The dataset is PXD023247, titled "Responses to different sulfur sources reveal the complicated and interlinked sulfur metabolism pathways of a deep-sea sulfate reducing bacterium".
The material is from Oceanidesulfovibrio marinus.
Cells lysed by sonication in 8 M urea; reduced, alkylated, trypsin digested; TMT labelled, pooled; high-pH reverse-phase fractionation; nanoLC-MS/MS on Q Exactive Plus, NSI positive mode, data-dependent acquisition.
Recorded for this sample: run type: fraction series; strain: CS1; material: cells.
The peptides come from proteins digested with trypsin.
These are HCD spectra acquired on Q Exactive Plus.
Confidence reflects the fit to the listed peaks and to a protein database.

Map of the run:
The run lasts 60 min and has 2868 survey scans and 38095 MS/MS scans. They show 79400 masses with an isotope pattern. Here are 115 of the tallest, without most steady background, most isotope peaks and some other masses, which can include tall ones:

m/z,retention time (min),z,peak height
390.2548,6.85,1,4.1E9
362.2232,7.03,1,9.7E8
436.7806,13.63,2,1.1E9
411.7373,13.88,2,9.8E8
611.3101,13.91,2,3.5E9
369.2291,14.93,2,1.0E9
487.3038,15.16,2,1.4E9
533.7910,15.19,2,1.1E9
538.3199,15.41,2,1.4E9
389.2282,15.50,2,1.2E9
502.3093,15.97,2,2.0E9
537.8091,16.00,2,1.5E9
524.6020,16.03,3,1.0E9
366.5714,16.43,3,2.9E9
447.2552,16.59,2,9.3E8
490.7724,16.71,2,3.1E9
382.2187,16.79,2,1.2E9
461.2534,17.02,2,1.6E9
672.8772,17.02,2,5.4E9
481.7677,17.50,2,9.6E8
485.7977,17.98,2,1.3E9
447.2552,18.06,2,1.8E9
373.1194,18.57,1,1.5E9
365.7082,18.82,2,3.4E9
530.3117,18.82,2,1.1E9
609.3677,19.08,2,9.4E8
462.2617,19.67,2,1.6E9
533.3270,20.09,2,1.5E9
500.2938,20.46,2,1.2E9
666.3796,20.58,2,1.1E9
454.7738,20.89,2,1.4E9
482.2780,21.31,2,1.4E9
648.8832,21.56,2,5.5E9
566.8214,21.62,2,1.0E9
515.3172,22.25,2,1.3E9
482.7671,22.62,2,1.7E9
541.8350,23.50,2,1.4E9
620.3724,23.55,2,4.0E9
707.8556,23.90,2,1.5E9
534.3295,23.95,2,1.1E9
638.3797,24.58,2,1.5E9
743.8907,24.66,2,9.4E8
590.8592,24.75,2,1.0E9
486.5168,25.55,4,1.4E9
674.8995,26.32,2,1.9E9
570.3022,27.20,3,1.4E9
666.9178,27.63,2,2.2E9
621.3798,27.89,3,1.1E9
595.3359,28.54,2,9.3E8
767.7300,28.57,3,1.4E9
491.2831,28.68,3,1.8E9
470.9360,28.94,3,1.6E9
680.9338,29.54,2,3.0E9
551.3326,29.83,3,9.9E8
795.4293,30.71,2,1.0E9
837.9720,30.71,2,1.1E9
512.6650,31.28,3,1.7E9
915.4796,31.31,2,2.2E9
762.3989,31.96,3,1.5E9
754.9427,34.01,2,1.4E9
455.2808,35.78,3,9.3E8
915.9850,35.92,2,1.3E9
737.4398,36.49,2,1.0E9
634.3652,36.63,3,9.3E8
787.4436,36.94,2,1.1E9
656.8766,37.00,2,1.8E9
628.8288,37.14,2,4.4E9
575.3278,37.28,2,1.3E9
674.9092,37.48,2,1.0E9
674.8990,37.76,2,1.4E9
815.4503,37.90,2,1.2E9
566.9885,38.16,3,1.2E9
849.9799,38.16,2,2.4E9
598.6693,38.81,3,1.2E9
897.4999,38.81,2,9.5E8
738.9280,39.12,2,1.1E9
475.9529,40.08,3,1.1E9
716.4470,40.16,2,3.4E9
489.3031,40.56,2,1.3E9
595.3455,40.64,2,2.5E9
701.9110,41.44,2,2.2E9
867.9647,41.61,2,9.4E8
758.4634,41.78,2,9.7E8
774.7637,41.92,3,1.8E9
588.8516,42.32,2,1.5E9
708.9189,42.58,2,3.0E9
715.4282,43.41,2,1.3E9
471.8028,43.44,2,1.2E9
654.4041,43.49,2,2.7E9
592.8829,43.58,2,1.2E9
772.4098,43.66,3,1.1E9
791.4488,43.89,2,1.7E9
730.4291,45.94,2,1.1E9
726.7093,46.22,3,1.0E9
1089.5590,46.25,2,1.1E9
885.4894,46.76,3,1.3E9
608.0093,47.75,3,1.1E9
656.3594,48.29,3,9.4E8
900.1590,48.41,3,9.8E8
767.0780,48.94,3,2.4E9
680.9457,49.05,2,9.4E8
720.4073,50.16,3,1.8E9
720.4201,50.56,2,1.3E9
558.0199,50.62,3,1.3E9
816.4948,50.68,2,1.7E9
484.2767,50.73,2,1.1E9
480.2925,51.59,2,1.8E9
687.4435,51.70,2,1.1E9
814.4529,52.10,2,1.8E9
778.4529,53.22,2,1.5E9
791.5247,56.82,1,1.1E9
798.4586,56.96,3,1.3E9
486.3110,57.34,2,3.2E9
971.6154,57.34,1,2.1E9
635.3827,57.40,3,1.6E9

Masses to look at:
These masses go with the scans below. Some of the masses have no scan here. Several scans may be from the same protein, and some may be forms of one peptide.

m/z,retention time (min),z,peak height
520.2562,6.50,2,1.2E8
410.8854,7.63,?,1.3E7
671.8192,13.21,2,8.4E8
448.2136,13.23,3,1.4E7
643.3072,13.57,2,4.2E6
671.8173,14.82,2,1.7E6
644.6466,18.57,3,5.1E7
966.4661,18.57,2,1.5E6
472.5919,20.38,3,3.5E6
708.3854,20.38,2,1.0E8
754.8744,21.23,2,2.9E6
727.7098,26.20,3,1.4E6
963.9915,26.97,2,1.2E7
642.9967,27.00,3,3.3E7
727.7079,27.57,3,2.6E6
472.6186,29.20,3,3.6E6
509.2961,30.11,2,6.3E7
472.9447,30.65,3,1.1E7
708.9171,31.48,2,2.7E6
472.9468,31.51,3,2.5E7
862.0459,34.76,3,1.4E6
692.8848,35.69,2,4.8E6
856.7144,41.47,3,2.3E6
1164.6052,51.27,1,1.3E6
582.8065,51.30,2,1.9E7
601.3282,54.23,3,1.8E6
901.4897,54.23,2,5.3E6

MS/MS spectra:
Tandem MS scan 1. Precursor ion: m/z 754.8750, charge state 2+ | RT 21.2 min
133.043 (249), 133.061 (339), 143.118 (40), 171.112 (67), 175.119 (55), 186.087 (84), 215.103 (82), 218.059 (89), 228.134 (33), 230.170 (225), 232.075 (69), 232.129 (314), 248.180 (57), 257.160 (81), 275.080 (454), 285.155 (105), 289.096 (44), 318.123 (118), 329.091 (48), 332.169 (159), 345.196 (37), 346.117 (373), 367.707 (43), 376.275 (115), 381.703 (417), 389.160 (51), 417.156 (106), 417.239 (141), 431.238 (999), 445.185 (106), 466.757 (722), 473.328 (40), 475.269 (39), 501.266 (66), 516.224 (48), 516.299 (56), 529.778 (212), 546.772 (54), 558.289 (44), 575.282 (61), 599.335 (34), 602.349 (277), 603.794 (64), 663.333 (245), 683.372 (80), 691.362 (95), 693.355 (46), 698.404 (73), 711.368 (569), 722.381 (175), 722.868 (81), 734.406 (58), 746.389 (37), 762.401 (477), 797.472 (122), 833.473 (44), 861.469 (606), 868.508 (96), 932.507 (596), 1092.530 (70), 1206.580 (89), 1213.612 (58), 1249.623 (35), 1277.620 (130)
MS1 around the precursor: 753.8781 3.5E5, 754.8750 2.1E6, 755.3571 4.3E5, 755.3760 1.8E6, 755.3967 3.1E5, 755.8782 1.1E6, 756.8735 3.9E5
Likeliest peptide: [TMT6plex]-TNAM[Oxidation]VVAC[Carbamidomethyl]GGAVN
Conf.: near certain, 99%
Fragment annotation:
ion	m/z
y1	133.061
y2	232.129
b3	516.299
b4	663.333
b5	762.401
b6	861.469
b7	932.507
b8	1092.530
b10	1206.580
b11	1277.620
y2-NH3	215.103
y3-H2O	285.155
b4-CH4SO	599.335
b5-CH4SO	698.404
b6-CH4SO	797.472
b7-CH4SO	868.508
b11-CH4SO	1213.612
a5	734.406
a6	833.473
a11	1249.623
prec-CH4SO²⁺	722.868
int GGA	186.087
int GAV	228.134
int C[Carbamidomethyl]GG	275.080
int AC[Carbamidomethyl]G	289.096
int AC[Carbamidomethyl]GG	346.117
C(cam) immonium	133.043
cleaved tag	230.170

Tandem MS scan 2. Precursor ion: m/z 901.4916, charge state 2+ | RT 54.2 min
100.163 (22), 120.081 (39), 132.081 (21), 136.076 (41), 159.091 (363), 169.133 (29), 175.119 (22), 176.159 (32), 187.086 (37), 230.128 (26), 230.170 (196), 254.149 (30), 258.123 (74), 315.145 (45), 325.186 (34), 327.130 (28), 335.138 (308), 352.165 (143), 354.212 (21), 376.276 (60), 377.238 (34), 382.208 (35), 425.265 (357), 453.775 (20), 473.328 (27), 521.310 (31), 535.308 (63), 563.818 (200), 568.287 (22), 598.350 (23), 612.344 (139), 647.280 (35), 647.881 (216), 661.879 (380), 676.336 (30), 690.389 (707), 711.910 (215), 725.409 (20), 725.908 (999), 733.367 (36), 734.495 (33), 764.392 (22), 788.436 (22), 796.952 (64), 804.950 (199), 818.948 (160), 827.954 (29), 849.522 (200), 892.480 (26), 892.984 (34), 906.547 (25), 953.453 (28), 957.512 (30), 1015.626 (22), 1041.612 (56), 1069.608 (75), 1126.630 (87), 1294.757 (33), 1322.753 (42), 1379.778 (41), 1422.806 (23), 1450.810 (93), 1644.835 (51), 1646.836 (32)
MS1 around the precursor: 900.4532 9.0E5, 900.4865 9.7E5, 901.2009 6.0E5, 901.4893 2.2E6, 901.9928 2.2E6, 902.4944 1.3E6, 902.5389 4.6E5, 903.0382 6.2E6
Likeliest peptide: [TMT6plex]-FK[TMT6plex]DGYGPVGAWF
Conf.: near certain, 99%
Fragment annotation:
ion	m/z
y2	352.165
y7	733.367
y9	953.453
b1	377.238
b2	734.495
b3	849.522
b4	906.547
b5	1069.608
b6	1126.630
b6²⁺	563.818
b7²⁺	612.344
b8	1322.753
b8²⁺	661.879
b9	1379.778
b9²⁺	690.389
b10	1450.810
b10²⁺	725.908
b11²⁺	818.948
a5	1041.612
a8	1294.757
a10	1422.806
prec-H2O²⁺	892.480
int AW-CO	230.128
int GPV	254.149
int AW	258.123
int GAW	315.145
int PVGA	325.186
F immonium	120.081
Y immonium	136.076
W immonium	159.091
cleaved tag	230.170
prec-H2O²⁺ isotope	892.984

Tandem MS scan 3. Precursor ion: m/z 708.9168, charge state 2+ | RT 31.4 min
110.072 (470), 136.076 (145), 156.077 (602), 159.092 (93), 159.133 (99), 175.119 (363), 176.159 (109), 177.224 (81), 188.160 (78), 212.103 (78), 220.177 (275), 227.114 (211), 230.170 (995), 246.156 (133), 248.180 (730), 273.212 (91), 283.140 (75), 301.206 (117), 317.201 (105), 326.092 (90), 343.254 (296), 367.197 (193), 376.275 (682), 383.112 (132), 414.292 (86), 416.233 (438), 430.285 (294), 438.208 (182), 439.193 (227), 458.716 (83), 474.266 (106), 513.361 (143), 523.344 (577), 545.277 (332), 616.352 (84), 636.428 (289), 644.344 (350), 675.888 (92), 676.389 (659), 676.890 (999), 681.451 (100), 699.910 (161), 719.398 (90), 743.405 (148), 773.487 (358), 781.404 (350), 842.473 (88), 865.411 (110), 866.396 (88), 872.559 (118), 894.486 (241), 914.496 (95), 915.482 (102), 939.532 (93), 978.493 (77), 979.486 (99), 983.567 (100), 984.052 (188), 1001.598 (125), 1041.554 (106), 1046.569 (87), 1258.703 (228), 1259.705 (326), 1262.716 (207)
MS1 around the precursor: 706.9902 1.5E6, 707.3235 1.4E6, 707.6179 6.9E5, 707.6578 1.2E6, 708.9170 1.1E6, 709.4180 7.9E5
Likeliest peptide: [TMT6plex]-AN[Deamidated]EVHIFK[TMT6plex]
Conf.: near certain, 99%
Fragment annotation:
ion	m/z
y1	376.275
y2	523.344
y3	636.428
y4	773.487
y5	872.559
y6	1001.598
b1	301.206
b2	416.233
b3	545.277
b4	644.344
b5	781.404
b6	894.486
b7	1041.554
a1	273.212
a4	616.352
prec-H2O²⁺	699.910
H immonium	110.072
cleaved tag	230.170

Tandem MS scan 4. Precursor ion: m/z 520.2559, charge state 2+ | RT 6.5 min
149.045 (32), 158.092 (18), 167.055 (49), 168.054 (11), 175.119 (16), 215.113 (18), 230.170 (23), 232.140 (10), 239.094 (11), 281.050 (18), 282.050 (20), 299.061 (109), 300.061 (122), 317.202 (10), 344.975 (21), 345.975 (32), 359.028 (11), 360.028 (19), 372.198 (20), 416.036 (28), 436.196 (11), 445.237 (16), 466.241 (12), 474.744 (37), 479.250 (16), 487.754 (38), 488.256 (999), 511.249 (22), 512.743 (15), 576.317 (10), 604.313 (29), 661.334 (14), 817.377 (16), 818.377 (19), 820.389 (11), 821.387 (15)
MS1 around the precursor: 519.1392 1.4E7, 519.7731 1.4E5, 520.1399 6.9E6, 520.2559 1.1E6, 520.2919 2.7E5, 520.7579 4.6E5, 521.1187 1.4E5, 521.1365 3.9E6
Likeliest peptide: [TMT6plex]-STGEGM[Oxidation]GR
Conf.: very likely, 90%
Fragment annotation:
ion	m/z
y1	175.119
y2	232.140
y4	436.196
b1	317.202
b4	604.313
b5	661.334
y1-NH3	158.092
y2-NH3	215.113
y4-CH4SO	372.198
a4	576.317
prec-CH4SO²⁺	488.256
prec-H2O²⁺	511.249
cleaved tag	230.170

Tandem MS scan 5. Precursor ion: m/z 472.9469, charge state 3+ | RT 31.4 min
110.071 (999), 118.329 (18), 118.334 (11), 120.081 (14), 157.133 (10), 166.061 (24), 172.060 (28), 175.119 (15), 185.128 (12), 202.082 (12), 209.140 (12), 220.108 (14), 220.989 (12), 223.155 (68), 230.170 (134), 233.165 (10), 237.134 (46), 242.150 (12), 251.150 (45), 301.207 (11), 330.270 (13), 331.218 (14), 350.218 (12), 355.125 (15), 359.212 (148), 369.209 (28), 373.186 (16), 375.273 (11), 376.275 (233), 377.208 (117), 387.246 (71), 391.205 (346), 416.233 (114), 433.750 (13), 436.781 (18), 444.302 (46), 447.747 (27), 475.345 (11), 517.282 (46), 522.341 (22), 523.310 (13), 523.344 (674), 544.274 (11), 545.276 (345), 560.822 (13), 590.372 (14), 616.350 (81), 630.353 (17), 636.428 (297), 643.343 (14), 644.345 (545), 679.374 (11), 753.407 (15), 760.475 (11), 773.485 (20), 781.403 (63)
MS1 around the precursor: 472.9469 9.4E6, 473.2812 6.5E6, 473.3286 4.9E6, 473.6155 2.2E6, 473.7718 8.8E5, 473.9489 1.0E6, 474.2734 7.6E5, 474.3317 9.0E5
The same neutral mass as scan 3, at another charge and at about the same time. Recurring here: scan 3's b2, b3, b4, b5, y1, y2, y3 and y4.
Likeliest peptide: [TMT6plex]-AN[Deamidated]EVHIFK[TMT6plex]
Conf.: near certain, 99%
Fragment annotation:
ion	m/z
y1	376.275
y2	523.344
y3	636.428
y4	773.485
y4²⁺	387.246
y5²⁺	436.781
b1	301.207
b2	416.233
b3	545.276
b4	644.345
b5	781.403
b5²⁺	391.205
b6²⁺	447.747
a3	517.282
a4	616.350
a5	753.407
int VH-CO	209.140
int HI-CO	223.155
int VH	237.134
int HI	251.150
int VHI	350.218
H immonium	110.071
F immonium	120.081
cleaved tag	230.170

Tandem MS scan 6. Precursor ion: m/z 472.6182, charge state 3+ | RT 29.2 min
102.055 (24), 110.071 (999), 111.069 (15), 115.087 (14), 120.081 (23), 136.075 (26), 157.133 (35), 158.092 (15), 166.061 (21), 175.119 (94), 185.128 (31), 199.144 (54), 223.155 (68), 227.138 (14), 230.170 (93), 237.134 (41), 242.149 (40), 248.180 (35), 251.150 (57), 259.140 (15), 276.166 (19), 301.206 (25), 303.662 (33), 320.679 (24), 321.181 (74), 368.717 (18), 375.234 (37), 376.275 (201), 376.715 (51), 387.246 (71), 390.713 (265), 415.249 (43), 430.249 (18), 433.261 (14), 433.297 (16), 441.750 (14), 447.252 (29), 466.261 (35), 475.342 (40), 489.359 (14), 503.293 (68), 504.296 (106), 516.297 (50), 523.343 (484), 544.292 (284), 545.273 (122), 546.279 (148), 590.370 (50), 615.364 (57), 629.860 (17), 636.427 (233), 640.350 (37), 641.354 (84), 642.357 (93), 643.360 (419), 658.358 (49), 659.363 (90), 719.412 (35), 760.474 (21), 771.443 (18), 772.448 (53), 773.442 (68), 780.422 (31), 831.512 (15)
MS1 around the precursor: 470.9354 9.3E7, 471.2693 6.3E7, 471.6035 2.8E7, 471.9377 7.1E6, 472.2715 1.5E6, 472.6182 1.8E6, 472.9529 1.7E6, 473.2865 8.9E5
Compared with scan 5, the neutral mass is about 0.99 Da lighter. Recurring here: that scan's b1, y1, y2, y3 and y4²⁺. Shifted by that mass, divided by the ion's charge: scan 5's b2 to 415.249, b3 to 544.292, b4 to 643.360, b5 to 780.422, b5²⁺ to 390.713.
Likeliest peptide: [TMT6plex]-ANEVHIFK[TMT6plex]
Conf.: near certain, 99%
Fragment annotation:
ion	m/z
y1	376.275
y2	523.343
y3	636.427
y4²⁺	387.246
b1	301.206
b2	415.249
b3	544.292
b4	643.360
b5	780.422
b5²⁺	390.713
b6²⁺	447.252
a3	516.297
a4	615.364
int HI-CO	223.155
int VH	237.134
int HI	251.150
E immonium	102.055
H immonium	110.071
F immonium	120.081
cleaved tag	230.170

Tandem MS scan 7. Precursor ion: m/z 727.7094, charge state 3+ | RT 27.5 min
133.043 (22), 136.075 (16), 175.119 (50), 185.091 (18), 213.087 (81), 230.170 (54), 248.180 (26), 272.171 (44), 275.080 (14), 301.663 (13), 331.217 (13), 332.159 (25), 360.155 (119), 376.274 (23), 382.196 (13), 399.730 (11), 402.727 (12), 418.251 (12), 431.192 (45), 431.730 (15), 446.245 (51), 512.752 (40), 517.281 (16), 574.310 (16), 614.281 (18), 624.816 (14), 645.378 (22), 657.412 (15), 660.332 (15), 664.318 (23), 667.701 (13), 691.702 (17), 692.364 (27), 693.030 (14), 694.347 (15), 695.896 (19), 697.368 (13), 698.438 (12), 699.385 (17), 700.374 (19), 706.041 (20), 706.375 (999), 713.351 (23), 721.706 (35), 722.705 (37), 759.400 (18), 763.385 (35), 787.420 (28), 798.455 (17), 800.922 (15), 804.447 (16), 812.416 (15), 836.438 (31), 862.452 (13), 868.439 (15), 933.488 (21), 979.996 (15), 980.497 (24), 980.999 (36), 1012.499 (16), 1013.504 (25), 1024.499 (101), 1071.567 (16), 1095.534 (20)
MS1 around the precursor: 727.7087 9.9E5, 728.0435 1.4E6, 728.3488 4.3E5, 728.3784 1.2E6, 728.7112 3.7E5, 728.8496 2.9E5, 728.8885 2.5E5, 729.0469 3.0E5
Likeliest peptide: [TMT6plex]-TN[Deamidated]AM[Oxidation]VVAC[Carbamidomethyl]GGAVNVYRPR
Conf.: near certain, 99%
Fragment annotation:
ion	m/z
y1	175.119
y2	272.171
y6	804.447
y6²⁺	402.727
y11²⁺	624.816
y12²⁺	660.332
y14²⁺	759.400
y16²⁺	868.439
b1	331.217
b2	446.245
b3	517.281
b4	664.318
b5	763.385
b6	862.452
b7	933.488
y4-NH3	574.310
y6-NH3	787.420
y10-NH3	1071.567
y16-CH4SO²⁺	836.438
b5-CH4SO	699.385
b6-CH4SO	798.455
a2	418.251
prec-CH4SO³⁺	706.375
prec-H2O³⁺	721.706
C(cam) immonium	133.043
Y immonium	136.075
cleaved tag	230.170

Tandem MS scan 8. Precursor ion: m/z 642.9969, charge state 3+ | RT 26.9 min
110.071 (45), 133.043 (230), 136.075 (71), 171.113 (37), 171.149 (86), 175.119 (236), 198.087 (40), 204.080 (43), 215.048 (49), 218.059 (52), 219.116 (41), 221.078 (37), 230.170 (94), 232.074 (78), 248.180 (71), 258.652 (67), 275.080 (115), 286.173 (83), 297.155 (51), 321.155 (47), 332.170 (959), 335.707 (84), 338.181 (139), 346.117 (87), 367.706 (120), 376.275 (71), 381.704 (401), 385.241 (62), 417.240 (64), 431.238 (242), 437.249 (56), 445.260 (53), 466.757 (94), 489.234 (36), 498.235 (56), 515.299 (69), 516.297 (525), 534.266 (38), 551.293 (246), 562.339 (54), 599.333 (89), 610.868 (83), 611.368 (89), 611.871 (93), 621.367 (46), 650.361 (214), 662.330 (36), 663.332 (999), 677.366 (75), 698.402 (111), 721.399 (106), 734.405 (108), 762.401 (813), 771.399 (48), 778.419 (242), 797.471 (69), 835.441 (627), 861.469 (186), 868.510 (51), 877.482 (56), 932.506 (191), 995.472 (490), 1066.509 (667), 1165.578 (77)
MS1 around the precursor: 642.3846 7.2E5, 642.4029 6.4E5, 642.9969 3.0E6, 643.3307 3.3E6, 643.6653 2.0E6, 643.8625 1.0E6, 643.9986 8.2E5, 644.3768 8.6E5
Against scan 1, this peptide measures about 418.23 Da heavier. The peaks in common include scan 1's b3, b4, b5, b6 and b7. Moved by the same mass: scan 1's y1 to 551.293 (y4 here), y2 to 650.361 (y5 here).
Likeliest peptide: [TMT6plex]-TNAM[Oxidation]VVAC[Carbamidomethyl]GGAVNVYR
Conf.: near certain, 99%
Fragment annotation:
ion	m/z
y1	175.119
y2	338.181
y3	437.249
y4	551.293
y5	650.361
y6	721.399
y7	778.419
y8	835.441
y9	995.472
y9²⁺	498.235
y10	1066.509
y11	1165.578
b2	445.260
b3	516.297
b4	663.332
b5	762.401
b6	861.469
b7	932.506
y2-NH3	321.155
y4-NH3	534.266
b4-CH4SO	599.333
b5-CH4SO	698.402
b6-CH4SO	797.471
b7-CH4SO	868.510
a5	734.405
int VA	171.113
int AC[Carbamidomethyl]-CO	204.080
int C[Carbamidomethyl]G	218.059
int AC[Carbamidomethyl]	232.074
int C[Carbamidomethyl]GG	275.080
int AC[Carbamidomethyl]GG	346.117
C(cam) immonium	133.043
Y immonium	136.075
cleaved tag	230.170

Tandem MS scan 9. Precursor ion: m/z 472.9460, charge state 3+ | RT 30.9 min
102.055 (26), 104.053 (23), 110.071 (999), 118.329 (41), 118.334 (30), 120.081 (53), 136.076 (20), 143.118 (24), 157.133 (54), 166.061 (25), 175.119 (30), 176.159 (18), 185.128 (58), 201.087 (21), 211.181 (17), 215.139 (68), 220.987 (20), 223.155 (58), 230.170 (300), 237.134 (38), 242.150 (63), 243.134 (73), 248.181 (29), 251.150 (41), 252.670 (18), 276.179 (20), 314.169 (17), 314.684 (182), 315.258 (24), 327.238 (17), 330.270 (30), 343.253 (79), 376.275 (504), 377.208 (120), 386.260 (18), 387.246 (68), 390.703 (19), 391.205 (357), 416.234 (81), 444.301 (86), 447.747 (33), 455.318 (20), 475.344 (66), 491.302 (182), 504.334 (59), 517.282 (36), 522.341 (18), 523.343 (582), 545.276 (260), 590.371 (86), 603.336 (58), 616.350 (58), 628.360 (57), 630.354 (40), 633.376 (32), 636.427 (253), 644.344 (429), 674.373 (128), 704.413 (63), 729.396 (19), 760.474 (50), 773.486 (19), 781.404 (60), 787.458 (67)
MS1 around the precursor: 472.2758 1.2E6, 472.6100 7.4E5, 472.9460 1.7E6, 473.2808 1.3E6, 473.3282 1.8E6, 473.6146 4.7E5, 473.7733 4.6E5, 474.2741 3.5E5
Same precursor as scan 5. Recurring here: that scan's b5, b5²⁺, b6²⁺, y1, y2, y3, y4 and y4²⁺.
Likeliest peptide: [TMT6plex]-AN[Deamidated]EVHIFK[TMT6plex]
Conf.: very likely, 95%
Fragment annotation:
ion	m/z
y1	376.275
y2	523.343
y3	636.427
y4	773.486
y4²⁺	387.246
b2	416.234
b3	545.276
b4	644.344
b5	781.404
b5²⁺	391.205
b6²⁺	447.747
a3	517.282
a4	616.350
int HI-CO	223.155
int VH	237.134
int HI	251.150
E immonium	102.055
H immonium	110.071
F immonium	120.081
cleaved tag	230.170

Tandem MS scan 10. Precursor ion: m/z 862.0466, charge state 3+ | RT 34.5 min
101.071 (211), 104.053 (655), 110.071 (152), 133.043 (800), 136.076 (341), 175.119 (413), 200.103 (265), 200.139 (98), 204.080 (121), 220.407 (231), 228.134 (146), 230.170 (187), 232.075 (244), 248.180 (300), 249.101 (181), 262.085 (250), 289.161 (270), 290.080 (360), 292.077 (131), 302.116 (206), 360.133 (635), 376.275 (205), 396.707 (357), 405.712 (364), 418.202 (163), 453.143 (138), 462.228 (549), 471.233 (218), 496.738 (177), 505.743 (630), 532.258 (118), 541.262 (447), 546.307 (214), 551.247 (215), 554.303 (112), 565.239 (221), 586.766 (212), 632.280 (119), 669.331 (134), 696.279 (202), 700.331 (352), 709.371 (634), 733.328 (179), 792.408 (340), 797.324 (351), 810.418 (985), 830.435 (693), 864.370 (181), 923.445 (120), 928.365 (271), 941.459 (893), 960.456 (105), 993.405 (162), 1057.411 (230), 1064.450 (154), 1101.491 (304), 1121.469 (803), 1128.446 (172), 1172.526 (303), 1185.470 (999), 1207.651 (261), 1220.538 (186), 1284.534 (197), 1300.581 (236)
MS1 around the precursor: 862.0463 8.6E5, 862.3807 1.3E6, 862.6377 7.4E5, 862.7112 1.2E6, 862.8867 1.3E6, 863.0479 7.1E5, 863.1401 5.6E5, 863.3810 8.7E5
Likeliest peptide: [TMT6plex]-AGSTYTMC[Carbamidomethyl]AQVGAEMTMM[Oxidation]ENR
Conf.: very likely, 95%
Fragment annotation:
ion	m/z
y1	175.119
y2	289.161
y3	418.202
y4	565.239
y5	696.279
y6	797.324
y7	928.365
y8	1057.411
y9	1128.446
y10	1185.470
y11	1284.534
b4	546.307
b5	709.371
b6	810.418
b7	941.459
b8	1101.491
b9	1172.526
b10	1300.581
y5-CH4SO	632.280
y6-CH4SO	733.328
y7-CH4SO	864.370
y8-CH4SO	993.405
y9-CH4SO	1064.450
y10-CH4SO	1121.469
y11-CH4SO	1220.538
b6-H2O	792.408
b7-H2O	923.445
int AQ	200.103
int QV-CO	200.139
int C[Carbamidomethyl]A-CO	204.080
int QV	228.134
int C[Carbamidomethyl]A	232.075
int MC[Carbamidomethyl]	292.077
int C[Carbamidomethyl]AQ	360.133
Q immonium	101.071
M immonium	104.053
C(cam) immonium	133.043
Y immonium	136.076
cleaved tag	230.170

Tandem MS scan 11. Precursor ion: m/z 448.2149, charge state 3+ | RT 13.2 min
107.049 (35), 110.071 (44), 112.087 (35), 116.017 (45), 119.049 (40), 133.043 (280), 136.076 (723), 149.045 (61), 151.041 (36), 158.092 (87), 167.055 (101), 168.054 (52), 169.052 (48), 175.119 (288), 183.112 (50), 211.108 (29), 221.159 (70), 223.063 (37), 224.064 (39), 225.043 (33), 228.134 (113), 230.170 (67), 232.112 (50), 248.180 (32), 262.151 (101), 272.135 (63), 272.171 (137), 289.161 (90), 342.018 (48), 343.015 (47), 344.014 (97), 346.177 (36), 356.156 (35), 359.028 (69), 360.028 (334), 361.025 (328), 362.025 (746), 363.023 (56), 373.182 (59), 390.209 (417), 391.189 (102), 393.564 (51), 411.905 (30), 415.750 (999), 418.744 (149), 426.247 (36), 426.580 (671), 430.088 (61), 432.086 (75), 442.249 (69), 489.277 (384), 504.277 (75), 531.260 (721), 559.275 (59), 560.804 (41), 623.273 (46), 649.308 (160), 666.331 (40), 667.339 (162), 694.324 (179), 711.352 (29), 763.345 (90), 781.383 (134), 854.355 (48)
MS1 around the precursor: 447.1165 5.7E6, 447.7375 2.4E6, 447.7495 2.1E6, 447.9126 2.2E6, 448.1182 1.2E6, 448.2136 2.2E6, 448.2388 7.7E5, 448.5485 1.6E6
Likeliest peptide: [TMT6plex]-GEDYC[Carbamidomethyl]VTNR
Conf.: near certain, 99%
Fragment annotation:
ion	m/z
y1	175.119
y2	289.161
y3	390.209
y4	489.277
y5	649.308
b3	531.260
b4	694.324
b5	854.355
y1-NH3	158.092
y2-NH3	272.135
y3-NH3	373.182
a4	666.331
R-NH3 immonium	112.087
C(cam) immonium	133.043
Y immonium	136.076
cleaved tag	230.170

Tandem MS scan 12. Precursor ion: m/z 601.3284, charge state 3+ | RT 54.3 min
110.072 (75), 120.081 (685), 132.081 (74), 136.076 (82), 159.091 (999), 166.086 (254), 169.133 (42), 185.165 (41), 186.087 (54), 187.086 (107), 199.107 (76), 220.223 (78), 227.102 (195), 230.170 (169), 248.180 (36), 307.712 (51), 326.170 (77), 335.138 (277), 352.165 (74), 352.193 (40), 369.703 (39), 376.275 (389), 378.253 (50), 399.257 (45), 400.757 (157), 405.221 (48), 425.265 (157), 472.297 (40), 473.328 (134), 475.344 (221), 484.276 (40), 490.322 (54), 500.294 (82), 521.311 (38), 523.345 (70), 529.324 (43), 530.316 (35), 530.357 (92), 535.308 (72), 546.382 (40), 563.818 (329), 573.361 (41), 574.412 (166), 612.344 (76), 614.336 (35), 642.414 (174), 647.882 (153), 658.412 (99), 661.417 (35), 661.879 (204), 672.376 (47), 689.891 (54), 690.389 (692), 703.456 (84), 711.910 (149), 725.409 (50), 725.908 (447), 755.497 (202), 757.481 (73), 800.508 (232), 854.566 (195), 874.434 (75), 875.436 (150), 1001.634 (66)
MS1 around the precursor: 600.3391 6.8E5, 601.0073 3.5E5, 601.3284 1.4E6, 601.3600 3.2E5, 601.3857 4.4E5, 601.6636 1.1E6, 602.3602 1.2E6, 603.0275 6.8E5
The same neutral mass as scan 2, in a different charge state and at about the same time. Recurring here: that scan's b6²⁺, b7²⁺, b8²⁺, b9²⁺, b10²⁺ and y2.
Likeliest peptide: [TMT6plex]-FK[TMT6plex]DGYGPVGAWF
Conf.: near certain, 99%
Fragment annotation:
ion	m/z
y1	166.086
y2	352.165
b3²⁺	425.265
b5²⁺	535.308
b6²⁺	563.818
b7²⁺	612.344
b8²⁺	661.879
b9²⁺	690.389
b10²⁺	725.908
int K[TMT6plex]DG	530.316
F immonium	120.081
Y immonium	136.076
W immonium	159.091
cleaved tag	230.170

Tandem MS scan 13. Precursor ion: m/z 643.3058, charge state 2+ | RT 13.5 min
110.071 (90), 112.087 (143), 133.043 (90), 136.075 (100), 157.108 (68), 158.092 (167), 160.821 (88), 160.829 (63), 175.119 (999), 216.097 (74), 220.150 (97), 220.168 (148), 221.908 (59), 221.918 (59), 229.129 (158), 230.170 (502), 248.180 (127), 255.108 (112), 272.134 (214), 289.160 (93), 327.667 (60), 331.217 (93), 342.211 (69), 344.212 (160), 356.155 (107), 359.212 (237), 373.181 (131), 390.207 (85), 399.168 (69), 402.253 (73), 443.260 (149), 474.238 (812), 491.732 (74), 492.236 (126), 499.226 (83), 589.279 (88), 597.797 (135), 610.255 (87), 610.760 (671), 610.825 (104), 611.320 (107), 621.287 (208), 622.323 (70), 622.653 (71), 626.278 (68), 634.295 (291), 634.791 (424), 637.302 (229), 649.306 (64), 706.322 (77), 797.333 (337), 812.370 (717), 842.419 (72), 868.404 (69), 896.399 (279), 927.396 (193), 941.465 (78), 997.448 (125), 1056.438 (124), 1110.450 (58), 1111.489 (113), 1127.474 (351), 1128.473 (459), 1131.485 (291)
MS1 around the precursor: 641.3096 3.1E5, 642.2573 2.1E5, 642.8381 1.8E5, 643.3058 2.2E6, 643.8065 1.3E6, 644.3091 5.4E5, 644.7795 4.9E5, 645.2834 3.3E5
Relative to scan 11, this peptide measures about 57.03 Da lighter. Shared peaks include scan 11's y1, y2, y3 and y5. Moved by the same mass: scan 11's b3 to 474.238 (b2 here), b4 to 637.302 (b3 here), b5 to 797.333 (b4 here).
Likeliest peptide: [TMT6plex]-EDYC[Carbamidomethyl]VTNR
Conf.: near certain, 99%
Fragment annotation:
ion	m/z
y1	175.119
y2	289.160
y3	390.207
y5	649.306
y6	812.370
y7	927.396
b1	359.212
b2	474.238
b3	637.302
b4	797.333
b5	896.399
b6	997.448
b7	1111.489
y1-H2O	157.108
y1-NH3	158.092
y2-NH3	272.134
y3-NH3	373.181
a1	331.217
a5	868.404
prec-H2O²⁺	634.295
prec-NH3²⁺	634.791
int TN	216.097
R-NH3 immonium	112.087
C(cam) immonium	133.043
Y immonium	136.075
cleaved tag	230.170

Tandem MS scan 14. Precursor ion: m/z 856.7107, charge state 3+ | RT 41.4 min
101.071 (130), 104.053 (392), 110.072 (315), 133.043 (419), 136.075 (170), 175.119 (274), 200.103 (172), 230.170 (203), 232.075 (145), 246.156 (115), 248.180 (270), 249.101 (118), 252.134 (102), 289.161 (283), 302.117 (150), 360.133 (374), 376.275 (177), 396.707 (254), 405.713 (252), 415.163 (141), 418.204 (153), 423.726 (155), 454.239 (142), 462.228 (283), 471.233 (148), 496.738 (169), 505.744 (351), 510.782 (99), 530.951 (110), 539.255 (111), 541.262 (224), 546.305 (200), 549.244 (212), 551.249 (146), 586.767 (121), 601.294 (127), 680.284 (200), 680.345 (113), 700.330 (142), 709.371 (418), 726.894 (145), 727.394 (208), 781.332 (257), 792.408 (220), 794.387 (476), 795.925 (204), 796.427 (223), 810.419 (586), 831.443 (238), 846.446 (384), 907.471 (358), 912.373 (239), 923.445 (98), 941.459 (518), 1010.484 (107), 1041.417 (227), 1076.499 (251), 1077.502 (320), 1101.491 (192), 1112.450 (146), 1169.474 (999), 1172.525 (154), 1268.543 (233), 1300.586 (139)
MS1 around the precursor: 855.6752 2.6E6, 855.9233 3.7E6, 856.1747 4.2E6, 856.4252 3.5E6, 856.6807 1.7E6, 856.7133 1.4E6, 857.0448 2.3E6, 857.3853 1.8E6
Against scan 10, this peptide measures about 16.01 Da lighter. Shared peaks include that scan's b6, b7, b8, b9, b10, y1, y2 and y3. Shifted by that mass: scan 10's y4 to 549.244, y5 to 680.284, y6 to 781.332, y7 to 912.373, y8 to 1041.417.
Likeliest peptide: [TMT6plex]-AGSTYTMC[Carbamidomethyl]AQVGAEMTMMENR
Conf.: near certain, 99%
Fragment annotation:
ion	m/z
y1	175.119
y2	289.161
y3	418.204
y4	549.244
y5	680.284
y6	781.332
y7	912.373
y8	1041.417
y9	1112.450
y10	1169.474
y11	1268.543
b4	546.305
b5	709.371
b6	810.419
b7	941.459
b8	1101.491
b9	1172.525
b10	1300.586
b6-H2O	792.408
b7-H2O	923.445
int AQ	200.103
int C[Carbamidomethyl]A	232.075
int C[Carbamidomethyl]AQ	360.133
Q immonium	101.071
M immonium	104.053
C(cam) immonium	133.043
Y immonium	136.075
cleaved tag	230.170

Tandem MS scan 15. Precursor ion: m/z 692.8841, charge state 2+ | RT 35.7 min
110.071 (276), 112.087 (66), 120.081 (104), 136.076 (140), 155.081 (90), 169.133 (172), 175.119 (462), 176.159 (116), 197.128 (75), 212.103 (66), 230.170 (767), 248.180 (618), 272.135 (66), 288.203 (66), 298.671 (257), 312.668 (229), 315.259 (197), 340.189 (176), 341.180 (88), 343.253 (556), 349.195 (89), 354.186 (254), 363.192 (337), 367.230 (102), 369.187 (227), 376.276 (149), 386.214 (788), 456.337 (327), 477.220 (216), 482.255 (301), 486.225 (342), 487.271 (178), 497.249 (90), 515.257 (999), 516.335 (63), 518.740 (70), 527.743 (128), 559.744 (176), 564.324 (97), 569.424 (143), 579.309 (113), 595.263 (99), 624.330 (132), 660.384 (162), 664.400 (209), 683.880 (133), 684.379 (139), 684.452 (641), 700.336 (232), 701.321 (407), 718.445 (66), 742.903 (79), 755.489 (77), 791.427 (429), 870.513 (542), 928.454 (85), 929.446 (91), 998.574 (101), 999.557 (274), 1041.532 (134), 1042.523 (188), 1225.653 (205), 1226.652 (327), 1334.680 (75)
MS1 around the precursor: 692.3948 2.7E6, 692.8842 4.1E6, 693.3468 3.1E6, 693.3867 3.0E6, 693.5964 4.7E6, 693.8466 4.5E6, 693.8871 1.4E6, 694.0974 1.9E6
Likeliest peptide: [TMT6plex]-LLLDAN[Deamidated]EPNR
Conf.: near certain, 99%
Fragment annotation:
ion	m/z
y1	175.119
y3	386.214
y4	515.257
y6	701.321
y8	929.446
y9	1042.523
b1	343.253
b2	456.337
b3	569.424
b4	684.452
b5	755.489
b6	870.513
b7	999.557
y2-NH3	272.135
y3-NH3	369.187
y4-H2O	497.249
a1	315.259
prec-H2O²⁺	683.880
prec-NH3²⁺	684.379
int PN	212.103
R-NH3 immonium	112.087
cleaved tag	230.170

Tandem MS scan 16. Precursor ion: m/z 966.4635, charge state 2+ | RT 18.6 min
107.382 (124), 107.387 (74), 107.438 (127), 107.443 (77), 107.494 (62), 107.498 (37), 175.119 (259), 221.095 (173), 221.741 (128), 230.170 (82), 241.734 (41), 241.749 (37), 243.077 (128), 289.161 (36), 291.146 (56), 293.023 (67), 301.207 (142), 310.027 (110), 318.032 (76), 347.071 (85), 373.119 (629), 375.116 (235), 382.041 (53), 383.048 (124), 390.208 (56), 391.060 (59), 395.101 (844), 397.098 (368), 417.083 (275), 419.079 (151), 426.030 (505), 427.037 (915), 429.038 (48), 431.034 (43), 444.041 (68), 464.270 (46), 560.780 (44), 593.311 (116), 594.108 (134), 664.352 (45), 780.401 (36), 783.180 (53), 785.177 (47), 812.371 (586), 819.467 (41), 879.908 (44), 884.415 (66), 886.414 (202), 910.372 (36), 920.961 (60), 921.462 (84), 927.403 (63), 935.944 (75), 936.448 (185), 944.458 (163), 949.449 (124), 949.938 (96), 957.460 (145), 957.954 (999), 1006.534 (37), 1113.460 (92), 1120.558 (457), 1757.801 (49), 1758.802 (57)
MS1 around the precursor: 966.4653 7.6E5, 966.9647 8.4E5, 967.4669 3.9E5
Relative to scan 11, the neutral mass is about 589.29 Da heavier. The peaks in common include scan 11's y1, y2 and y3. Moved by the same mass: scan 11's b3 to 1120.558 (b8 here).
Likeliest peptide: [TMT6plex]-ATNFRGEDYC[Carbamidomethyl]VTNR
Conf.: near certain, 99%
Fragment annotation:
ion	m/z
y1	175.119
y2	289.161
y3	390.208
y6	812.371
y7	927.403
y9	1113.460
b1	301.207
b5	819.467
b8	1120.558
b8²⁺	560.780
b13	1757.801
y7-NH3	910.372
prec-H2O²⁺	957.460
prec-NH3²⁺	957.954
cleaved tag	230.170
b13 isotope	1758.802

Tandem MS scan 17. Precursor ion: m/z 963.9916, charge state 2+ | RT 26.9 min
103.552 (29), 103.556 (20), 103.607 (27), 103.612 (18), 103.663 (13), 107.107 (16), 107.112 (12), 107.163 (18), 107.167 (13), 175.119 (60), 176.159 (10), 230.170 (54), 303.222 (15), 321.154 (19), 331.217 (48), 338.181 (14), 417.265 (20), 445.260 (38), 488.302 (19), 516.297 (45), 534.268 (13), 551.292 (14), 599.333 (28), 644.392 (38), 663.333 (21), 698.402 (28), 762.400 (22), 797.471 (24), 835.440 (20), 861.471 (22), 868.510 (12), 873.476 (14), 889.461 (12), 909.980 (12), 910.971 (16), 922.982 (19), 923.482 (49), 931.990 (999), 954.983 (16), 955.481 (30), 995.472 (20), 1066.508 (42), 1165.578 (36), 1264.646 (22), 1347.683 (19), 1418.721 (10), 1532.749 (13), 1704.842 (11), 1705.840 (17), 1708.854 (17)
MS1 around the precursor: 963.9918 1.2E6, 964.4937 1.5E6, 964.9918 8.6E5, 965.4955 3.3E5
Same neutral mass as scan 8, at another charge and at about the same time. Shared peaks include that scan's b6, y1, y2, y4, y8, y9, y10 and y11.
Likeliest peptide: [TMT6plex]-TNAM[Oxidation]VVAC[Carbamidomethyl]GGAVNVYR
Conf.: near certain, 99%
Fragment annotation:
ion	m/z
y1	175.119
y2	338.181
y4	551.292
y8	835.440
y9	995.472
y10	1066.508
y11	1165.578
y12	1264.646
b1	331.217
b2	445.260
b3	516.297
b4	663.333
b5	762.400
b6	861.471
y2-NH3	321.154
y4-NH3	534.268
y13-CH4SO	1347.683
y14-CH4SO	1418.721
b4-CH4SO	599.333
b5-CH4SO	698.402
b6-CH4SO	797.471
b7-CH4SO	868.510
a1	303.222
a2	417.265
a3	488.302
prec-CH4SO²⁺	931.990
prec-H2O²⁺	954.983
prec-NH3²⁺	955.481
cleaved tag	230.170

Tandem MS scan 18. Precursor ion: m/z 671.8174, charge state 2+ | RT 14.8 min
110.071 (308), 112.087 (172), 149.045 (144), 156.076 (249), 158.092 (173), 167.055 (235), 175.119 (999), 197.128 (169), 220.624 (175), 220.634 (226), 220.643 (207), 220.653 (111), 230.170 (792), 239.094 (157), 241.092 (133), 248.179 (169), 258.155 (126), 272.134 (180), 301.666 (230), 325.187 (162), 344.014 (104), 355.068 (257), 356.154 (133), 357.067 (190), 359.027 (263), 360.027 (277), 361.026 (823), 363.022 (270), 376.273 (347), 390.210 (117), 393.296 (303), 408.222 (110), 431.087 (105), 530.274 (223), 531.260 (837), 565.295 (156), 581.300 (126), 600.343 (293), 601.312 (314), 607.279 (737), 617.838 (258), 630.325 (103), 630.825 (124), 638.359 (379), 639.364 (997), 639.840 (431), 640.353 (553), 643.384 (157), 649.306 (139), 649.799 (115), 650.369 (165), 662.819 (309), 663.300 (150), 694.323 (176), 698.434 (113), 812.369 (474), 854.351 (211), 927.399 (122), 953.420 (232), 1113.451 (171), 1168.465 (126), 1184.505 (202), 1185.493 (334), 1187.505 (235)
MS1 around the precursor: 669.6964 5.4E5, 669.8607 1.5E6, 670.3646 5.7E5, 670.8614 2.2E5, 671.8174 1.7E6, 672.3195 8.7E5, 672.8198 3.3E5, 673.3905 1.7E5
Same neutral mass as scan 11, at another charge, but 2 min later. Recurring here: that scan's b3, b4, b5, y1, y3 and y5.
Likeliest peptide: [TMT6plex]-GEDYC[Carbamidomethyl]VTNR
Conf.: near certain, 99%
Fragment annotation:
ion	m/z
y1	175.119
y3	390.210
y5	649.306
y6	812.369
y7	927.399
b3	531.260
b4	694.323
b5	854.351
b6	953.420
y1-NH3	158.092
y2-NH3	272.134
prec-NH3²⁺	663.300
R-NH3 immonium	112.087
cleaved tag	230.170

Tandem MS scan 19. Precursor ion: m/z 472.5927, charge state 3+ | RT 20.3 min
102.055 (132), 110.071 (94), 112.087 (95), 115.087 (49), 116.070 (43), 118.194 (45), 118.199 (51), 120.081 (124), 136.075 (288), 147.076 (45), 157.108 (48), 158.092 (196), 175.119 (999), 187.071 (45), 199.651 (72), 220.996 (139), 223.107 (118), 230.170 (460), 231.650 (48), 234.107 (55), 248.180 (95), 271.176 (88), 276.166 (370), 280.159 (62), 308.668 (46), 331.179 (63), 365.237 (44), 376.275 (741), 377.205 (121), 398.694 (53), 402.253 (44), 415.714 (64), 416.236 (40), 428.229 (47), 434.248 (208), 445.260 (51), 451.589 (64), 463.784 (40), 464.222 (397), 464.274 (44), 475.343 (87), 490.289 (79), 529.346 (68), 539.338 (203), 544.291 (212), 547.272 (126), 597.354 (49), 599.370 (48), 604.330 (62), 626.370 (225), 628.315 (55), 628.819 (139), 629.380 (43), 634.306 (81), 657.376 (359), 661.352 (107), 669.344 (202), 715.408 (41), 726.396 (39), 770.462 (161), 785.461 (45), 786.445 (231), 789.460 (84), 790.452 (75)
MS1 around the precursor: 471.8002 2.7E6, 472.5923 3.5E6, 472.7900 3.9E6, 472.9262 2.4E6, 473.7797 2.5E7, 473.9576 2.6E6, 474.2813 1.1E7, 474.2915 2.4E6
Likeliest peptide: [TMT6plex]-M[Oxidation]INGESYK[TMT6plex]
Conf.: near certain, 99%
Fragment annotation:
ion	m/z
y1	376.275
y2	539.338
y3	626.370
b1	377.205
b2	490.289
b3	604.330
b4	661.352
b4-CH4SO	597.354
b5-CH4SO	726.396
E immonium	102.055
Y immonium	136.075
cleaved tag	230.170

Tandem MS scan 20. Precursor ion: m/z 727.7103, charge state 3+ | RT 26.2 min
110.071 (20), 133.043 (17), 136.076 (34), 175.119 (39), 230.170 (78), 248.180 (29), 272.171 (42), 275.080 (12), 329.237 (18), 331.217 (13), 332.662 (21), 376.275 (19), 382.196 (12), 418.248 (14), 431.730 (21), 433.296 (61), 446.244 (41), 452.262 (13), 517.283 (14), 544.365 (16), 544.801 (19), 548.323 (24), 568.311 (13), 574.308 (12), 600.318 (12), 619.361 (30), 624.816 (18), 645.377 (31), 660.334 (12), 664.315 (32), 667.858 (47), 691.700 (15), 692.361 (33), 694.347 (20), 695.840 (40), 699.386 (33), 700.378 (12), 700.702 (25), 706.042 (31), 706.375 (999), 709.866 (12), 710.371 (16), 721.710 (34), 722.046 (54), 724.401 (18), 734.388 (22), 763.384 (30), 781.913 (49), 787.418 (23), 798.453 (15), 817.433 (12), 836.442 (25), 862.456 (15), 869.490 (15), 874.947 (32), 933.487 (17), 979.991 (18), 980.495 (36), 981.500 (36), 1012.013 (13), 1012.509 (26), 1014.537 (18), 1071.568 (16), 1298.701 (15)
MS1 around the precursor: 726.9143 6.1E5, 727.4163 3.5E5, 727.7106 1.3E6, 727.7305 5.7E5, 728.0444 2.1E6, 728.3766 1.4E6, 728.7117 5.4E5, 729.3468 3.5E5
Same precursor as scan 7. Shared peaks include scan 7's b4, b5, b6, b7, y1, y2, y11²⁺ and y12²⁺.
Likeliest peptide: [TMT6plex]-TN[Deamidated]AM[Oxidation]VVAC[Carbamidomethyl]GGAVNVYRPR
Conf.: near certain, 99%
Fragment annotation:
ion	m/z
y1	175.119
y2	272.171
y7²⁺	452.262
y10²⁺	544.801
y11²⁺	624.816
y12²⁺	660.334
y13²⁺	709.866
b1	331.217
b2	446.244
b3	517.283
b4	664.315
b5	763.384
b6	862.456
b7	933.487
y4-NH3	574.308
y6-NH3	787.418
y9-NH3	1014.537
y10-NH3	1071.568
b4-CH4SO	600.318
b5-CH4SO	699.386
b6-CH4SO	798.453
b7-CH4SO	869.490
a2	418.248
prec-CH4SO³⁺	706.375
prec-H2O³⁺	721.710
int C[Carbamidomethyl]GG	275.080
C(cam) immonium	133.043
Y immonium	136.076
cleaved tag	230.170
y13²⁺ isotope	710.371
prec-H2O³⁺ isotope	722.046

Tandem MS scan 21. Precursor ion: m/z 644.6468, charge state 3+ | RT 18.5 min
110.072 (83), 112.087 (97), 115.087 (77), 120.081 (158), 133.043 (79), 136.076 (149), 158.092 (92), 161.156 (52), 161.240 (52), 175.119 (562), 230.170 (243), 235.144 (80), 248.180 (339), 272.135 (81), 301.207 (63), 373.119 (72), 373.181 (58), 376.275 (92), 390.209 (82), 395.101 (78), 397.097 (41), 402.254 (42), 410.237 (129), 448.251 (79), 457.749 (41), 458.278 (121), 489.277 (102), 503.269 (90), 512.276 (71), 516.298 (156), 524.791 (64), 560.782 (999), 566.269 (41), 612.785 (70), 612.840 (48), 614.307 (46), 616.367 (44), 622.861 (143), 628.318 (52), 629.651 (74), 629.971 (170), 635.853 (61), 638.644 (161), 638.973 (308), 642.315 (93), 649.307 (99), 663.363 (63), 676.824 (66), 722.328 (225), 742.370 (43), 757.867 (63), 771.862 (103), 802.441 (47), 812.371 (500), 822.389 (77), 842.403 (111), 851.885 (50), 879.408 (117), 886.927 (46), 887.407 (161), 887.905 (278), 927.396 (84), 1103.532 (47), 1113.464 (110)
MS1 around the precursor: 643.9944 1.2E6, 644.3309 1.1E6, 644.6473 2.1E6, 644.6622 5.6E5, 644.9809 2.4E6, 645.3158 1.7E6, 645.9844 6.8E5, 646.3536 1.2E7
The same neutral mass as scan 16, at another charge and at about the same time. The peaks in common include scan 16's b1, b8²⁺, y1, y3, y6, y7 and y9.
Likeliest peptide: [TMT6plex]-ATNFRGEDYC[Carbamidomethyl]VTNR
Conf.: near certain, 99%
Fragment annotation:
ion	m/z
y1	175.119
y3	390.209
y4	489.277
y5	649.307
y6	812.371
y7	927.396
y9	1113.464
b1	301.207
b2	402.254
b3	516.298
b4	663.363
b5²⁺	410.237
b7²⁺	503.269
b8²⁺	560.782
b9²⁺	642.315
b10²⁺	722.328
b11²⁺	771.862
b12²⁺	822.389
b13²⁺	879.408
y1-NH3	158.092
y2-NH3	272.135
y3-NH3	373.181
b5-NH3	802.441
b8-NH3	1103.532
prec-H2O³⁺	638.644
prec-NH3³⁺	638.973
R-NH3 immonium	112.087
F immonium	120.081
C(cam) immonium	133.043
Y immonium	136.076
cleaved tag	230.170

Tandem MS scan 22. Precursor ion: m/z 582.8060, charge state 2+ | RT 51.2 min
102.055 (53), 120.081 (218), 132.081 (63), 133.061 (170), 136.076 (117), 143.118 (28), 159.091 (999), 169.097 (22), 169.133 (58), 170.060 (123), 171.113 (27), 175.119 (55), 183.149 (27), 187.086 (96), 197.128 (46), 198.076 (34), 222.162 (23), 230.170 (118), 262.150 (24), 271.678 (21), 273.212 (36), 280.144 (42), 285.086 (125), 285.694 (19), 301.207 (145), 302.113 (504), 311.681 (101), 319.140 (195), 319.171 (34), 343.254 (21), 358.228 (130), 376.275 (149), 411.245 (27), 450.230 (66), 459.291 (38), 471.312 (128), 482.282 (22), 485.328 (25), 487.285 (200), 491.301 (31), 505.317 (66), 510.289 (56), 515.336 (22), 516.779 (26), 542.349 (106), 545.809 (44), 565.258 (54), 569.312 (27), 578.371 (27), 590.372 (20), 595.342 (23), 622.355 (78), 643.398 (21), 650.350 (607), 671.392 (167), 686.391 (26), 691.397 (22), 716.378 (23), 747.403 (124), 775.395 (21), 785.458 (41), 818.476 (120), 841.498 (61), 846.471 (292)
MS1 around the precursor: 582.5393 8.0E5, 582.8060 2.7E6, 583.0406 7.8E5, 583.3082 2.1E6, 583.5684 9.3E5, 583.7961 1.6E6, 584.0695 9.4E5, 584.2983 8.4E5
Likeliest peptide: [TMT6plex]-AWYPVWN
Conf.: near certain, 98%
Fragment annotation:
ion	m/z
y1	133.061
y2	319.140
b1	301.207
b2	487.285
b3	650.350
b4	747.403
b5	846.471
y2-NH3	302.113
a1	273.212
a2	459.291
a3	622.355
a5	818.476
int PV-CO	169.133
int PV	197.128
Y immonium	136.076
W immonium	159.091
cleaved tag	230.170

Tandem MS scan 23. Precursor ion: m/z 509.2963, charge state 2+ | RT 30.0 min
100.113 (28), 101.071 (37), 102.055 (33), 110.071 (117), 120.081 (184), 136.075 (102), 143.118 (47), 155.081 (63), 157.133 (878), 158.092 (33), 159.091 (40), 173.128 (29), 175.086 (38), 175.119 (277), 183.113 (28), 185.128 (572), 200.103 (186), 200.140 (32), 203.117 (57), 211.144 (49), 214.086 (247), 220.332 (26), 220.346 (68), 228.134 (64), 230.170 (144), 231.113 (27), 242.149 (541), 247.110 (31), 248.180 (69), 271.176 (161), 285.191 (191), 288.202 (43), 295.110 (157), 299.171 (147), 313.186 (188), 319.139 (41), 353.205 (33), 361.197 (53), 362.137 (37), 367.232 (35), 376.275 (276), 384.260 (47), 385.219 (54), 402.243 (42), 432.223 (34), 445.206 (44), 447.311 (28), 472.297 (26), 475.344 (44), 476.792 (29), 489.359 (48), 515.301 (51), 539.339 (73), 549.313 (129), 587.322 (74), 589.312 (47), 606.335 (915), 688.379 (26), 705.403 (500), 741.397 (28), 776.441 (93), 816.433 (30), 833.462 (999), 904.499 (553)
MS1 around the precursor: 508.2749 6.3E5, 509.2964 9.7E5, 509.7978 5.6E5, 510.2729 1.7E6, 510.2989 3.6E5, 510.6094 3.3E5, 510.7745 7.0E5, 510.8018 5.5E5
Likeliest peptide: IAGAVGFNLR
Conf.: near certain, 99%
Fragment annotation:
ion	m/z
y1	175.119
y2	288.202
y3	402.243
y4	549.313
y5	606.335
y6	705.403
y6²⁺	353.205
y7	776.441
y8	833.462
y9	904.499
b2	185.128
b3	242.149
b4	313.186
y1-NH3	158.092
y2-NH3	271.176
y3-NH3	385.219
y5-NH3	589.312
y6-NH3	688.379
y8-NH3	816.433
a2	157.133
a4	285.191
int AGA	200.103
int NL-CO	200.140
int NL	228.134
int AGAV	299.171
int GFN	319.139
int GFNL	432.223
F immonium	120.081

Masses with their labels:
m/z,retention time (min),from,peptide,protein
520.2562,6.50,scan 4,[TMT6plex]-STGEGM[Oxidation]GR,Adenylyl-sulfate reductase subunit alpha (A0A6P1ZPA3)
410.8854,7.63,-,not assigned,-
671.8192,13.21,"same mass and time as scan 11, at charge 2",[TMT6plex]-GEDYC[Carbamidomethyl]VTNR,Adenylyl-sulfate reductase subunit alpha (A0A6P1ZPA3)
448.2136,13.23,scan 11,[TMT6plex]-GEDYC[Carbamidomethyl]VTNR,Adenylyl-sulfate reductase subunit alpha (A0A6P1ZPA3)
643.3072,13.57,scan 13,[TMT6plex]-EDYC[Carbamidomethyl]VTNR,Adenylyl-sulfate reductase subunit alpha (A0A6P1ZPA3)
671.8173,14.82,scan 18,[TMT6plex]-GEDYC[Carbamidomethyl]VTNR,Adenylyl-sulfate reductase subunit alpha (A0A6P1ZPA3)
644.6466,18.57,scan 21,[TMT6plex]-ATNFRGEDYC[Carbamidomethyl]VTNR,Adenylyl-sulfate reductase subunit alpha (A0A6P1ZPA3)
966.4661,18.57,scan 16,[TMT6plex]-ATNFRGEDYC[Carbamidomethyl]VTNR,Adenylyl-sulfate reductase subunit alpha (A0A6P1ZPA3)
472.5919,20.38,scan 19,[TMT6plex]-M[Oxidation]INGESYK[TMT6plex],Adenylyl-sulfate reductase subunit alpha (A0A6P1ZPA3)
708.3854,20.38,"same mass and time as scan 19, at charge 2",[TMT6plex]-M[Oxidation]INGESYK[TMT6plex],Adenylyl-sulfate reductase subunit alpha (A0A6P1ZPA3)
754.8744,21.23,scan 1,[TMT6plex]-TNAM[Oxidation]VVAC[Carbamidomethyl]GGAVN,Adenylyl-sulfate reductase subunit alpha (A0A6P1ZPA3)
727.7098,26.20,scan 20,[TMT6plex]-TN[Deamidated]AM[Oxidation]VVAC[Carbamidomethyl]GGAVNVYRPR,Adenylyl-sulfate reductase subunit alpha (A0A6P1ZPA3)
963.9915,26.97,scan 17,[TMT6plex]-TNAM[Oxidation]VVAC[Carbamidomethyl]GGAVNVYR,Adenylyl-sulfate reductase subunit alpha (A0A6P1ZPA3)
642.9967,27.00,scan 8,[TMT6plex]-TNAM[Oxidation]VVAC[Carbamidomethyl]GGAVNVYR,Adenylyl-sulfate reductase subunit alpha (A0A6P1ZPA3)
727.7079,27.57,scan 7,[TMT6plex]-TN[Deamidated]AM[Oxidation]VVAC[Carbamidomethyl]GGAVNVYRPR,Adenylyl-sulfate reductase subunit alpha (A0A6P1ZPA3)
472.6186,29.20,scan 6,[TMT6plex]-ANEVHIFK[TMT6plex],Adenylyl-sulfate reductase subunit alpha (A0A6P1ZPA3)
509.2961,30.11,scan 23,IAGAVGFNLR,Adenylyl-sulfate reductase subunit alpha (A0A6P1ZPA3)
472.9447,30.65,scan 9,[TMT6plex]-AN[Deamidated]EVHIFK[TMT6plex],Adenylyl-sulfate reductase subunit alpha (A0A6P1ZPA3)
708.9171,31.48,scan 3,[TMT6plex]-AN[Deamidated]EVHIFK[TMT6plex],Adenylyl-sulfate reductase subunit alpha (A0A6P1ZPA3)
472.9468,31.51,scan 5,[TMT6plex]-AN[Deamidated]EVHIFK[TMT6plex],Adenylyl-sulfate reductase subunit alpha (A0A6P1ZPA3)
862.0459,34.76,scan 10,[TMT6plex]-AGSTYTMC[Carbamidomethyl]AQVGAEMTMM[Oxidation]ENR,Adenylyl-sulfate reductase subunit alpha (A0A6P1ZPA3)
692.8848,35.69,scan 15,[TMT6plex]-LLLDAN[Deamidated]EPNR,Adenylyl-sulfate reductase subunit alpha (A0A6P1ZPA3)
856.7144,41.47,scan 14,[TMT6plex]-AGSTYTMC[Carbamidomethyl]AQVGAEMTMMENR,Adenylyl-sulfate reductase subunit alpha (A0A6P1ZPA3)
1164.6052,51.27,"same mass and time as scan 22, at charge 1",[TMT6plex]-AWYPVWN,Adenylyl-sulfate reductase subunit alpha (A0A6P1ZPA3)
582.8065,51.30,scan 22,[TMT6plex]-AWYPVWN,Adenylyl-sulfate reductase subunit alpha (A0A6P1ZPA3)
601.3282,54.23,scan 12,[TMT6plex]-FK[TMT6plex]DGYGPVGAWF,Adenylyl-sulfate reductase subunit alpha (A0A6P1ZPA3)
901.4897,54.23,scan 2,[TMT6plex]-FK[TMT6plex]DGYGPVGAWF,Adenylyl-sulfate reductase subunit alpha (A0A6P1ZPA3)

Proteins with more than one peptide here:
- Scans 1, 2, 3, 4, 5, 6, 7, 8, 9, 10, 11, 12, 13, 14, 15, 16, 17, 18, 19, 20, 21, 22 and 23: 14 peptides of Adenylyl-sulfate reductase subunit alpha (DQK91_00230, A0A6P1ZPA3). These scans cover residues 164-171, 196-277, 283-294 and 301-314 of its 664 residues.